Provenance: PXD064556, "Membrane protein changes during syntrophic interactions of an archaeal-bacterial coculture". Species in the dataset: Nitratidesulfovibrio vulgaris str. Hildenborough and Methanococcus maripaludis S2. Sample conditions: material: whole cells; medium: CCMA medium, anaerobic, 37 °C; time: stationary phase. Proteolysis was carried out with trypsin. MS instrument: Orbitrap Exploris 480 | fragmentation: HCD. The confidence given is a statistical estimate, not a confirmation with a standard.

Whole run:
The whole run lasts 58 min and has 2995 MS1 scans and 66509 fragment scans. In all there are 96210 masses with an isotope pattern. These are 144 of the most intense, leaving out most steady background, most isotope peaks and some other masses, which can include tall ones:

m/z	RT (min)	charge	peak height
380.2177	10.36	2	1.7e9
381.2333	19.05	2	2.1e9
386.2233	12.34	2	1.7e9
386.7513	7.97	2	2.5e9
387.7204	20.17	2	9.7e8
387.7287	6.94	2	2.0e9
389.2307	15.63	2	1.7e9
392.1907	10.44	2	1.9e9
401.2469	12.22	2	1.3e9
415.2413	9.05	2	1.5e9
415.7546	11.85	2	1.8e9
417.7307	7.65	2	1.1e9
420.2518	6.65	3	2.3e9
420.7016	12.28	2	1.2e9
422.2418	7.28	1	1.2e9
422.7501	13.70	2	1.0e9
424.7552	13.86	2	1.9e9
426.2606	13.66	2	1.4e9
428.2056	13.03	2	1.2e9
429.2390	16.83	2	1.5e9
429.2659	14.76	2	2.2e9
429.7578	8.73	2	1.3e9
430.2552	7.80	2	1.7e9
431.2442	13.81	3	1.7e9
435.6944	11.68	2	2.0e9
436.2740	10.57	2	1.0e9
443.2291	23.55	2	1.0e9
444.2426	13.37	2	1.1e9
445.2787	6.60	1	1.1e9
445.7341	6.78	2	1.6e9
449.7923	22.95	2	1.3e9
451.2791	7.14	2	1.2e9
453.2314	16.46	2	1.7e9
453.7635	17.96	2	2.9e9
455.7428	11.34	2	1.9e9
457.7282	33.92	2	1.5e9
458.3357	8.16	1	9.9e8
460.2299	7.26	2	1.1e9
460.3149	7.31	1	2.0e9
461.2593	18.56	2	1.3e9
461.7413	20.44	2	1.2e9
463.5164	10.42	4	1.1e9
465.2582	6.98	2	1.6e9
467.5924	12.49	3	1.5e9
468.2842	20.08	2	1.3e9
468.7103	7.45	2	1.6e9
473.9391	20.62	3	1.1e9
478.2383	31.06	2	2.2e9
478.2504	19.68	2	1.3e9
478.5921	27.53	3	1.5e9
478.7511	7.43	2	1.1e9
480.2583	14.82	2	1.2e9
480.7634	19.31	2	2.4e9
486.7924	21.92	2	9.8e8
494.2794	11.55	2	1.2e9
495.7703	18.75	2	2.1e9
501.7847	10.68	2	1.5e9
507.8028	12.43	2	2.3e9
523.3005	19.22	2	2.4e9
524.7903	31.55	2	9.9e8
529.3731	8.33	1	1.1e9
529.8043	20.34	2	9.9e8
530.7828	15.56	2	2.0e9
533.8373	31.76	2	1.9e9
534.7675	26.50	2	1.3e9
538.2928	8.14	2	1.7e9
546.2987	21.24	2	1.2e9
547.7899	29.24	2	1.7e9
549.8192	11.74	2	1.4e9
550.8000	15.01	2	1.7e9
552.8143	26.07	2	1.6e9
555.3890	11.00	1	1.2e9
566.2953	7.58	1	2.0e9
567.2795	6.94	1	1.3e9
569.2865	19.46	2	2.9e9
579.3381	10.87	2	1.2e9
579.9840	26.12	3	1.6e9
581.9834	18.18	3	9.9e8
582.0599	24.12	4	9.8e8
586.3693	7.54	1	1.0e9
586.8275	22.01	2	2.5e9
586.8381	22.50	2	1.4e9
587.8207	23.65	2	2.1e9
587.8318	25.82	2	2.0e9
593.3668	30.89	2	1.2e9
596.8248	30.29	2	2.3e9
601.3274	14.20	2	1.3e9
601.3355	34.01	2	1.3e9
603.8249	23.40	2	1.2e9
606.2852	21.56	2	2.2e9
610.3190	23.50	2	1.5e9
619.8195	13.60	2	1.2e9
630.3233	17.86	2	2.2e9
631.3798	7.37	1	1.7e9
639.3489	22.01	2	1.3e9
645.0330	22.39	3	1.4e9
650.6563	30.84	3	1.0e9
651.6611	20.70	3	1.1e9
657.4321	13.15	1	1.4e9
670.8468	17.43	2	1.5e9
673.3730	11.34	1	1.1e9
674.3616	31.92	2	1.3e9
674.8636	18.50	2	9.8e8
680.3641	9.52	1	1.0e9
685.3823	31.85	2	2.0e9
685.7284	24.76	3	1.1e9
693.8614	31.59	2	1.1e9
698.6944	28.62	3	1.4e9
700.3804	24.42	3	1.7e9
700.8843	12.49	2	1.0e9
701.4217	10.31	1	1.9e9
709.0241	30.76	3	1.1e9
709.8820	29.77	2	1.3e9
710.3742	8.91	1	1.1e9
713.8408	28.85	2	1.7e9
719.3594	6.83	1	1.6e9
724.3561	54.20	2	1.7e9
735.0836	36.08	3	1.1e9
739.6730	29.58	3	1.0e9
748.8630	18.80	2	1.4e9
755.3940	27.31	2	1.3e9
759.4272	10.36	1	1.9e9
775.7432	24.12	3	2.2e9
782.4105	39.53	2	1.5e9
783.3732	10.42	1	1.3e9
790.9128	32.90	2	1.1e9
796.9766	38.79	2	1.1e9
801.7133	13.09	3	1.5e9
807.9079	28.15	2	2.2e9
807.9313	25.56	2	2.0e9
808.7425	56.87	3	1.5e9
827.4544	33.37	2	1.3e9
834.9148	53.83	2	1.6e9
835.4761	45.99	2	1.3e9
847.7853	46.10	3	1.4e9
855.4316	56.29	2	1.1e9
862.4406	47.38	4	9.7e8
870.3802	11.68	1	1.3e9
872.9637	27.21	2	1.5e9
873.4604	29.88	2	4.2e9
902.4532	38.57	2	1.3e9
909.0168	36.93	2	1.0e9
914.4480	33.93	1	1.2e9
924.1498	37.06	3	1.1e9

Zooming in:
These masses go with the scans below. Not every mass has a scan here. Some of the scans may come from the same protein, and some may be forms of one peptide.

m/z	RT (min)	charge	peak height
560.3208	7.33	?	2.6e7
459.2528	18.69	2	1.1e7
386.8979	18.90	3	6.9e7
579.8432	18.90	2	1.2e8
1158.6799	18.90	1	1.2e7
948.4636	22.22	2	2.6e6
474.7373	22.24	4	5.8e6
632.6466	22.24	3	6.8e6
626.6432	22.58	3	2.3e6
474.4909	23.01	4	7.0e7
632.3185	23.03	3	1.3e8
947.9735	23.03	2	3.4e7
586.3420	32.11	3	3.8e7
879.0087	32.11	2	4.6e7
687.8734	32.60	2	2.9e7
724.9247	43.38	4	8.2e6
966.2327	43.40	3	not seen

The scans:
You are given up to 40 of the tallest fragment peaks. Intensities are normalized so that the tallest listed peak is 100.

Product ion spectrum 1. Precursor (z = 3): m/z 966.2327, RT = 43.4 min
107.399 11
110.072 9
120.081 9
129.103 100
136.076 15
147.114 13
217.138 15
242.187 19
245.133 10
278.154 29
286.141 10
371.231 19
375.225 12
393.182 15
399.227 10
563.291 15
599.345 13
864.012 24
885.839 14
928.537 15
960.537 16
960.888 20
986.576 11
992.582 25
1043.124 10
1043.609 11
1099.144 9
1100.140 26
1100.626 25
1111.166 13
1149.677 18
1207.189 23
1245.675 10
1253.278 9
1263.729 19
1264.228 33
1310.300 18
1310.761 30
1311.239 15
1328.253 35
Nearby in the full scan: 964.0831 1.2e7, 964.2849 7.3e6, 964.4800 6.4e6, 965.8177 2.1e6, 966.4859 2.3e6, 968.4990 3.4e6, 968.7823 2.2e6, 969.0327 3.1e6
Candidate: LKELDVNLSKLLREQLSAGLIGIDMK, 99%
Fragment matches:
147.114 → y(1)
278.154 → y(2)
393.182 → y(3)
563.291 → y(5)
986.576 → y(18)(2+)
1043.124 → y(19)(2+)
1100.140 → y(20)(2+)
1149.677 → y(21)(2+)
1207.189 → y(22)(2+)
1263.729 → y(23)(2+)
1328.253 → y(24)(2+)
885.839 → y(24)(3+)
928.537 → y(25)(3+)
242.187 → b(2)
371.231 → b(3)
599.345 → b(5)
1111.166 → b(20)(2+)
129.103 → y(1)-18
1100.626 → y(11)-17
286.141 → internal GID
399.227 → internal IGID
1264.228 → y(23)(2+)+i

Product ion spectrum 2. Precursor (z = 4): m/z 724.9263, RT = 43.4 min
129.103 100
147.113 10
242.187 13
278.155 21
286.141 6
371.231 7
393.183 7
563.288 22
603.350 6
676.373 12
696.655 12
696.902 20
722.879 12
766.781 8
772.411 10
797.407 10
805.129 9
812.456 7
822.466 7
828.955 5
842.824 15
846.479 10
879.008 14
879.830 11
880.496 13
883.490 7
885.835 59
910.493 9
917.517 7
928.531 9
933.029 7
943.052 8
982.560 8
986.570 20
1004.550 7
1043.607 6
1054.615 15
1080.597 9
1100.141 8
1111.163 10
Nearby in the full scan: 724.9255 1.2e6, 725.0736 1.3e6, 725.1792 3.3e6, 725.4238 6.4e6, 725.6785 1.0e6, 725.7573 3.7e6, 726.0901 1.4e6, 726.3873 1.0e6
Same neutral mass as scan 1, at another charge and at about the same time. The peaks in common include scan 1's y(1), y(2), y(3), y(5), y(18)(2+), y(20)(2+), y(24)(3+) and y(25)(3+).
Candidate: LKELDVNLSKLLREQLSAGLIGIDMK, 99%
Fragment matches:
147.113 → y(1)
278.155 → y(2)
393.183 → y(3)
563.288 → y(5)
676.373 → y(6)
846.479 → y(8)
917.517 → y(9)
1004.550 → y(10)
822.466 → y(15)(2+)
879.008 → y(16)(2+)
943.052 → y(17)(2+)
986.570 → y(18)(2+)
1100.141 → y(20)(2+)
766.781 → y(21)(3+)
805.129 → y(22)(3+)
842.824 → y(23)(3+)
885.835 → y(24)(3+)
928.531 → y(25)(3+)
696.655 → y(25)(4+)
242.187 → b(2)
371.231 → b(3)
812.456 → b(7)
1054.615 → b(19)(2+)
1111.163 → b(20)(2+)
129.103 → y(1)-18
286.141 → internal GID
696.902 → y(25)(4+)+i

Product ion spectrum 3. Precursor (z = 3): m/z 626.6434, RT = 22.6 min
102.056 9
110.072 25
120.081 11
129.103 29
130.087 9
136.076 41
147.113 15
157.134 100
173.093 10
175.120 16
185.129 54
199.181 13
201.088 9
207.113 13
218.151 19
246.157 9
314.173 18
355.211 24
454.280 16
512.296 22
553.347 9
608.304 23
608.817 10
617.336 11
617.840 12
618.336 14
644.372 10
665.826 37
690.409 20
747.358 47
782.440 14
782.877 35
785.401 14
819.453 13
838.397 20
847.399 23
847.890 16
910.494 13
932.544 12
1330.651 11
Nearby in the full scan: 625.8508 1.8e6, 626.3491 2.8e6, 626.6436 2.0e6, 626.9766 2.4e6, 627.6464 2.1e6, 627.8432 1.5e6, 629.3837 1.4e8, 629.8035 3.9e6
Candidate: ALEAYDN[-17.0265]GELEHVVHAK, 70% / none of these, 30%
Fragment matches:
147.113 → y(1)
218.151 → y(2)
355.211 → y(3)
454.280 → y(4)
553.347 → y(5)
690.409 → y(6)
819.453 → y(7)
932.544 → y(8)
1330.651 → y(12)
665.826 → y(12)(2+)
747.358 → y(13)(2+)
782.877 → y(14)(2+)
847.399 → y(15)(2+)
185.129 → b(2)
314.173 → b(3)
129.103 → y(1)-18
130.087 → y(1)-17
838.397 → y(15)-18(2+)
157.134 → a(2)
173.093 → internal EA-28
201.088 → internal EA
102.056 → imm(E)
110.072 → imm(H)
136.076 → imm(Y)

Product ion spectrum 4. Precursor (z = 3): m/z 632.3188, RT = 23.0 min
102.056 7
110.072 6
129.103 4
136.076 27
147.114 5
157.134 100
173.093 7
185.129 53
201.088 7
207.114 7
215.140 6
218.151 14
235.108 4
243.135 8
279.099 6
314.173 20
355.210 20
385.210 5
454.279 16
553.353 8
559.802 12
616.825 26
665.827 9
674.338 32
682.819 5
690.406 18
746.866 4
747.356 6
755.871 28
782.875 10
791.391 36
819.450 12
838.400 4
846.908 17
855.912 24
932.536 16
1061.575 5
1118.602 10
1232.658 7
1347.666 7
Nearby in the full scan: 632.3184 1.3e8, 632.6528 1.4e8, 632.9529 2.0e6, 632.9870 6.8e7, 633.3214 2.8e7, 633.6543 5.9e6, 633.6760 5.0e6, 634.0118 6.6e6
Candidate: ALEAYDNGELEHVVHAK, 99%
Fragment matches:
147.114 → y(1)
218.151 → y(2)
355.210 → y(3)
454.279 → y(4)
553.353 → y(5)
690.406 → y(6)
819.450 → y(7)
932.536 → y(8)
1061.575 → y(9)
1118.602 → y(10)
559.802 → y(10)(2+)
616.825 → y(11)(2+)
1347.666 → y(12)
674.338 → y(12)(2+)
755.871 → y(13)(2+)
791.391 → y(14)(2+)
855.912 → y(15)(2+)
185.129 → b(2)
314.173 → b(3)
385.210 → b(4)
129.103 → y(1)-18
665.827 → y(12)-17(2+)
746.866 → y(13)-18(2+)
747.356 → y(13)-17(2+)
782.875 → y(14)-17(2+)
846.908 → y(15)-18(2+)
157.134 → a(2)
173.093 → internal EA-28
201.088 → internal EA
207.114 → internal AY-28
215.140 → internal LE-28
235.108 → internal AY
243.135 → internal LE
279.099 → internal YD
102.056 → imm(E)
110.072 → imm(H)
136.076 → imm(Y)

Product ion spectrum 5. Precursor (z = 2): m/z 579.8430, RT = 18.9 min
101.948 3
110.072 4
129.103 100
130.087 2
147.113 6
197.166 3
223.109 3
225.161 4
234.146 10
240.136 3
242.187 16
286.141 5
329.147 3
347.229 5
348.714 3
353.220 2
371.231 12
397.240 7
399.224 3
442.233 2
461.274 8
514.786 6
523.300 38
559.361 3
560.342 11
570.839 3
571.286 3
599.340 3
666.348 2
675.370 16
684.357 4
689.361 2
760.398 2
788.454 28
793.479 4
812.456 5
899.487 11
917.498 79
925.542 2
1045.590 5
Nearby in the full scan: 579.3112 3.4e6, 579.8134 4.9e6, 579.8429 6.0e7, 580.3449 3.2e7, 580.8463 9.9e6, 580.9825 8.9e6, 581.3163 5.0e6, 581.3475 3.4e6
Against scan 2, the neutral mass is about 1738.00 Da lighter. The peaks in common include that scan's b(2), b(3), b(7) and y(1).
Candidate: LKELDVNLSK, 99%
Fragment matches:
147.113 → y(1)
234.146 → y(2)
347.229 → y(3)
461.274 → y(4)
560.342 → y(5)
675.370 → y(6)
788.454 → y(7)
917.498 → y(8)
1045.590 → y(9)
523.300 → y(9)(2+)
242.187 → b(2)
371.231 → b(3)
599.340 → b(5)
812.456 → b(7)
925.542 → b(8)
129.103 → y(1)-18
130.087 → y(1)-17
899.487 → y(8)-18
514.786 → y(9)-17(2+)
225.161 → b(2)-17
353.220 → b(3)-18
570.839 → precursor-18(2+)
329.147 → internal DVN
442.233 → internal LDVN

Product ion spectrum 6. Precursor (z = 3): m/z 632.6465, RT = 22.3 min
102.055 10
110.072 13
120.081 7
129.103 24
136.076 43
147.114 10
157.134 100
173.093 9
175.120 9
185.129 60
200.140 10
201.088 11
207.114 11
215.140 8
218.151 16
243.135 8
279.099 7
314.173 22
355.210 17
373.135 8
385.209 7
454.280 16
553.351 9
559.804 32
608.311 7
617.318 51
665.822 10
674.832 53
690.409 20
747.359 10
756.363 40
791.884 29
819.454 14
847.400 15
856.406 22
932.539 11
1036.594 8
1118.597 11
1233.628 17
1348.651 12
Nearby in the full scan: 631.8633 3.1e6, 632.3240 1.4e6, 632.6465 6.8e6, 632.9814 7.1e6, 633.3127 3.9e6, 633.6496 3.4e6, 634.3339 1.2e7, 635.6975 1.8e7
Against scan 4, this peptide measures about 0.98 Da heavier. Shared peaks include that scan's y(3), y(4), y(5), y(6), y(7), y(8), y(10) and y(10)(2+). Moved by the same mass, divided by the ion's charge: that scan's y(11)(2+) to 617.318, y(12) to 1348.651, y(12)(2+) to 674.832, y(13)(2+) to 756.363, y(14)(2+) to 791.884.
Candidate: ALEAYDN[+0.9840]GELEHVVHAK, 99%
Fragment matches:
147.114 → y(1)
218.151 → y(2)
355.210 → y(3)
454.280 → y(4)
553.351 → y(5)
690.409 → y(6)
819.454 → y(7)
932.539 → y(8)
1118.597 → y(10)
559.804 → y(10)(2+)
1233.628 → y(11)
617.318 → y(11)(2+)
1348.651 → y(12)
674.832 → y(12)(2+)
756.363 → y(13)(2+)
791.884 → y(14)(2+)
856.406 → y(15)(2+)
185.129 → b(2)
314.173 → b(3)
385.209 → b(4)
129.103 → y(1)-18
200.140 → y(2)-18
608.311 → y(11)-18(2+)
665.822 → y(12)-18(2+)
747.359 → y(13)-18(2+)
847.400 → y(15)-18(2+)
157.134 → a(2)
173.093 → internal EA-28
201.088 → internal EA
215.140 → internal LE-28
243.135 → internal LE
279.099 → internal YD
102.055 → imm(E)
110.072 → imm(H)
136.076 → imm(Y)

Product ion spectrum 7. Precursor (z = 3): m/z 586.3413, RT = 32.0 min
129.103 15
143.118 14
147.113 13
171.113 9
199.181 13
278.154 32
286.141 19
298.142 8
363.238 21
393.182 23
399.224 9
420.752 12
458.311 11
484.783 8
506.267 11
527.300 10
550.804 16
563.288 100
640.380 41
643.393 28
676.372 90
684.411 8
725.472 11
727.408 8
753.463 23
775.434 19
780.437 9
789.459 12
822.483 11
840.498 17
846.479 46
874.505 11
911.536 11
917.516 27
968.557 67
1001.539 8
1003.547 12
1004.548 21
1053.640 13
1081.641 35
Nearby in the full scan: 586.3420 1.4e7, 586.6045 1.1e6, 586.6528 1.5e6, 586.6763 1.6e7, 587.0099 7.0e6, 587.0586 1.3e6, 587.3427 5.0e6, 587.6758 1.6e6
Relative to scan 2, this peptide measures about 1139.67 Da lighter. Shared peaks include scan 2's y(1), y(2), y(3), y(5), y(6), y(8), y(9) and y(10). Shifted by that mass, divided by the ion's charge: that scan's b(19)(2+) to 484.783 (b(9)(2+) here).
Candidate: LLREQLSAGLIGIDMK, 99%
Fragment matches:
147.113 → y(1)
278.154 → y(2)
393.182 → y(3)
506.267 → y(4)
563.288 → y(5)
676.372 → y(6)
789.459 → y(7)
846.479 → y(8)
917.516 → y(9)
1004.548 → y(10)
640.380 → b(5)
753.463 → b(6)
840.498 → b(7)
420.752 → b(7)(2+)
911.536 → b(8)
968.557 → b(9)
484.783 → b(9)(2+)
1081.641 → b(10)
129.103 → y(1)-18
550.804 → y(11)-17(2+)
822.483 → b(7)-18
199.181 → a(2)
725.472 → a(6)
1053.640 → a(10)
143.118 → internal GL-28
171.113 → internal GL
286.141 → internal GID
399.224 → internal IGID
527.300 → internal LREQ

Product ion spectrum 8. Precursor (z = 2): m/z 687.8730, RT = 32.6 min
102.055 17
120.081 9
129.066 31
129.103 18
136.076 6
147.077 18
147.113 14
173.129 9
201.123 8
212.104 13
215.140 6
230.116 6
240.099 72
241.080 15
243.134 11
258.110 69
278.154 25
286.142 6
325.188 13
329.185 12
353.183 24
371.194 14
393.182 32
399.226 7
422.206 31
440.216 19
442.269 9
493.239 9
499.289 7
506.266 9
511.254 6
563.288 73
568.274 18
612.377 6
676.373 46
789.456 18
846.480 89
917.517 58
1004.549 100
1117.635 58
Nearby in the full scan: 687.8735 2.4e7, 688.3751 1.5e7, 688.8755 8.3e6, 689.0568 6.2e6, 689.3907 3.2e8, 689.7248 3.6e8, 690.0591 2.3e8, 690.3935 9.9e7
Relative to scan 7, the neutral mass is about 382.27 Da lighter. The peaks in common include scan 7's y(3), y(4), y(5), y(6), y(7), y(8), y(9) and y(10). Moved by the same mass: scan 7's b(5) to 258.110 (b(2) here), b(6) to 371.194 (b(3) here).
Candidate: EQLSAGLIGIDMK, 99%
Fragment matches:
147.113 → y(1)
278.154 → y(2)
393.182 → y(3)
506.266 → y(4)
563.288 → y(5)
676.373 → y(6)
789.456 → y(7)
846.480 → y(8)
917.517 → y(9)
1004.549 → y(10)
1117.635 → y(11)
258.110 → b(2)
371.194 → b(3)
129.103 → y(1)-18
240.099 → b(2)-18
241.080 → b(2)-17
353.183 → b(3)-18
440.216 → b(4)-18
511.254 → b(5)-18
568.274 → b(6)-18
102.055 → a(1)
230.116 → a(2)
129.066 → internal AG
173.129 → internal LS-28
201.123 → internal LS
286.142 → internal GID
329.185 → internal QLS
399.226 → internal IGID

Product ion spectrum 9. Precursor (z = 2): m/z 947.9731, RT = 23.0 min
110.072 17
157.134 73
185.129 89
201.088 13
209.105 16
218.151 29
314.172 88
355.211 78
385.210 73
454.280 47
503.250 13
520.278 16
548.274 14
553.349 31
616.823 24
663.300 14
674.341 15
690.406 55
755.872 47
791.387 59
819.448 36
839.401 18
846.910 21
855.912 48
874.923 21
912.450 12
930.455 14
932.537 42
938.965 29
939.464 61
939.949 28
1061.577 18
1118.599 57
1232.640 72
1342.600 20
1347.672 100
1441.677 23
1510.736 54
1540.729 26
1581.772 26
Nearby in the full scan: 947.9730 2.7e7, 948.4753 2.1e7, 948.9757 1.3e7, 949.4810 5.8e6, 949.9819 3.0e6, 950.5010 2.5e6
The same neutral mass as scan 4, in a different charge state and at about the same time. Shared peaks include that scan's y(9), y(10), y(11)(2+), y(12), y(12)(2+), y(13)(2+), y(14)(2+) and y(15)(2+).
Candidate: ALEAYDNGELEHVVHAK, 99%
Fragment matches:
218.151 → y(2)
355.211 → y(3)
454.280 → y(4)
553.349 → y(5)
690.406 → y(6)
819.448 → y(7)
932.537 → y(8)
1061.577 → y(9)
1118.599 → y(10)
1232.640 → y(11)
616.823 → y(11)(2+)
1347.672 → y(12)
674.341 → y(12)(2+)
1510.736 → y(13)
755.872 → y(13)(2+)
1581.772 → y(14)
791.387 → y(14)(2+)
855.912 → y(15)(2+)
912.450 → y(16)(2+)
185.129 → b(2)
314.172 → b(3)
385.210 → b(4)
548.274 → b(5)
663.300 → b(6)
1342.600 → b(12)
1441.677 → b(13)
1540.729 → b(14)
839.401 → b(15)(2+)
874.923 → b(16)(2+)
846.910 → y(15)-18(2+)
157.134 → a(2)
520.278 → a(5)
938.965 → precursor-18(2+)
939.464 → precursor-17(2+)
201.088 → internal EA
209.105 → internal HA
110.072 → imm(H)

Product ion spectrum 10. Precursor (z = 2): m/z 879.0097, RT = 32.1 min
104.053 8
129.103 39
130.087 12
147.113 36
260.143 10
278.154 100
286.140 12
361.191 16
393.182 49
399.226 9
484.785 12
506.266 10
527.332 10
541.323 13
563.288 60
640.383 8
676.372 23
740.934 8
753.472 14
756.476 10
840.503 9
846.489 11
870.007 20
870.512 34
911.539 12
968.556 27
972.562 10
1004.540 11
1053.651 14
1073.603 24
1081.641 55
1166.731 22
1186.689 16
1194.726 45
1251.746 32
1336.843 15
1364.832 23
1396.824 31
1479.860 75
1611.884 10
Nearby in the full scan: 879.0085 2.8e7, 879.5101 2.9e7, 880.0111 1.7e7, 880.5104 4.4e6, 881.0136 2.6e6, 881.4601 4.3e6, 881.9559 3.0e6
Same neutral mass as scan 7, at another charge and at about the same time. The peaks in common include scan 7's b(10), y(1), y(2), y(3), y(4), y(5), y(6) and y(10).
Candidate: LLREQLSAGLIGIDMK, 99%
Fragment matches:
147.113 → y(1)
278.154 → y(2)
393.182 → y(3)
506.266 → y(4)
563.288 → y(5)
676.372 → y(6)
1004.540 → y(10)
640.383 → b(5)
753.472 → b(6)
840.503 → b(7)
911.539 → b(8)
968.556 → b(9)
484.785 → b(9)(2+)
1081.641 → b(10)
541.323 → b(10)(2+)
1194.726 → b(11)
1251.746 → b(12)
1364.832 → b(13)
1479.860 → b(14)
129.103 → y(1)-18
130.087 → y(1)-17
260.143 → y(2)-18
1053.651 → a(10)
1166.731 → a(11)
1336.843 → a(13)
870.007 → precursor-18(2+)
286.140 → internal GID
399.226 → internal IGID
104.053 → imm(M)
870.512 → precursor-18(2+)+i

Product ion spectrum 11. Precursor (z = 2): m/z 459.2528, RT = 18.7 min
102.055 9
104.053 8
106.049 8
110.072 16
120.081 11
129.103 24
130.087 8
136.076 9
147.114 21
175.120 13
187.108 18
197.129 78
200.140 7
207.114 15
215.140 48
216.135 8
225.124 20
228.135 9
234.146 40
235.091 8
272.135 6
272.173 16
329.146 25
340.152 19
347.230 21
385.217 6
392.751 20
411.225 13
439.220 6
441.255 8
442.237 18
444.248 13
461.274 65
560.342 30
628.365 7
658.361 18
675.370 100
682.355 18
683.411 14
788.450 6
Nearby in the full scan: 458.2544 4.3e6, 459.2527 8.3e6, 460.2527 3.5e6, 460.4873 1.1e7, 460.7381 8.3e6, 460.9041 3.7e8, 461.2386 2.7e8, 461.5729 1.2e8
Against scan 5, this peptide measures about 241.18 Da lighter. Shared peaks include scan 5's y(1), y(2), y(3), y(4), y(5), y(6) and y(7).
Candidate: ELDVNLSK, 99%
Fragment matches:
147.114 → y(1)
234.146 → y(2)
347.230 → y(3)
461.274 → y(4)
560.342 → y(5)
675.370 → y(6)
788.450 → y(7)
129.103 → y(1)-18
130.087 → y(1)-17
216.135 → y(2)-18
444.248 → y(4)-17
225.124 → b(2)-18
340.152 → b(3)-18
439.220 → b(4)-18
102.055 → a(1)
215.140 → a(2)
200.140 → internal NL-28
228.135 → internal NL
329.146 → internal DVN

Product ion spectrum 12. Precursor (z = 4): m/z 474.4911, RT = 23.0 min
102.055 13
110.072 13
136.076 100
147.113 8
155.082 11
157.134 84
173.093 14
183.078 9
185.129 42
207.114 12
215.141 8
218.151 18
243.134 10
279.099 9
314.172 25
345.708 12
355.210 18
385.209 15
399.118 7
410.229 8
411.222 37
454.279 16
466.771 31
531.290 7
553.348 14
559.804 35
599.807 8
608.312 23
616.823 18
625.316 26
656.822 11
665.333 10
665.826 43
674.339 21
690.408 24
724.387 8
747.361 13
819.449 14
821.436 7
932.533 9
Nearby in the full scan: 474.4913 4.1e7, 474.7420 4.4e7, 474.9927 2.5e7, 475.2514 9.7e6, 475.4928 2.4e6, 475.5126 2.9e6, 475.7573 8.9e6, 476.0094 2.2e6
The same neutral mass as scan 4, at another charge and at about the same time. Shared peaks include scan 4's y(4), y(5), y(6), y(7), y(8), y(10)(2+), y(11)(2+) and y(12)(2+).
Candidate: ALEAYDNGELEHVVHAK, 99%
Fragment matches:
147.113 → y(1)
218.151 → y(2)
355.210 → y(3)
454.279 → y(4)
553.348 → y(5)
690.408 → y(6)
345.708 → y(6)(2+)
819.449 → y(7)
410.229 → y(7)(2+)
932.533 → y(8)
466.771 → y(8)(2+)
531.290 → y(9)(2+)
559.804 → y(10)(2+)
616.823 → y(11)(2+)
674.339 → y(12)(2+)
185.129 → b(2)
314.172 → b(3)
385.209 → b(4)
608.312 → y(11)-17(2+)
665.333 → y(12)-18(2+)
665.826 → y(12)-17(2+)
747.361 → y(13)-17(2+)
157.134 → a(2)
215.141 → internal LE-28
243.134 → internal LE
279.099 → internal YD
102.055 → imm(E)
110.072 → imm(H)
136.076 → imm(Y)

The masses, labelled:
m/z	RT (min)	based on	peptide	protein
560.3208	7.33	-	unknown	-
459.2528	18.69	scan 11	ELDVNLSK	Phosphoenolpyruvate synthase (Q72B07)
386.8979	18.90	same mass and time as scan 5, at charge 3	LKELDVNLSK	Phosphoenolpyruvate synthase (Q72B07)
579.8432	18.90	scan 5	LKELDVNLSK	Phosphoenolpyruvate synthase (Q72B07)
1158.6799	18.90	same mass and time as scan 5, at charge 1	LKELDVNLSK	Phosphoenolpyruvate synthase (Q72B07)
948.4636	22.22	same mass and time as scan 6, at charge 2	ALEAYDN[+0.9840]GELEHVVHAK	Phosphoenolpyruvate synthase (Q72B07)
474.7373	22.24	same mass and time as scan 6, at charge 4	ALEAYDN[+0.9840]GELEHVVHAK	Phosphoenolpyruvate synthase (Q72B07)
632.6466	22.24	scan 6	ALEAYDN[+0.9840]GELEHVVHAK	Phosphoenolpyruvate synthase (Q72B07)
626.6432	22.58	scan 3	ALEAYDN[-17.0265]GELEHVVHAK (uncertain)	Phosphoenolpyruvate synthase (Q72B07), if the peptide is right
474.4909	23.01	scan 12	ALEAYDNGELEHVVHAK	Phosphoenolpyruvate synthase (Q72B07)
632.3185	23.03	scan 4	ALEAYDNGELEHVVHAK	Phosphoenolpyruvate synthase (Q72B07)
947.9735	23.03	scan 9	ALEAYDNGELEHVVHAK	Phosphoenolpyruvate synthase (Q72B07)
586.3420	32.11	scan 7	LLREQLSAGLIGIDMK	Phosphoenolpyruvate synthase (Q72B07)
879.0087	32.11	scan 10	LLREQLSAGLIGIDMK	Phosphoenolpyruvate synthase (Q72B07)
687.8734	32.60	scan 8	EQLSAGLIGIDMK	Phosphoenolpyruvate synthase (Q72B07)
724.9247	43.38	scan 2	LKELDVNLSKLLREQLSAGLIGIDMK	Phosphoenolpyruvate synthase (Q72B07)
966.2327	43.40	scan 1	LKELDVNLSKLLREQLSAGLIGIDMK	Phosphoenolpyruvate synthase (Q72B07)

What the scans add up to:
- Scans 1, 2, 4, 5, 6, 7, 8, 9, 10, 11 and 12: 6 peptides of Phosphoenolpyruvate synthase (DVU_1833, Q72B07, Nitratidesulfovibrio vulgaris). These scans cover residues 634-676 of its 1191 residues. Scan 3 may belong here too.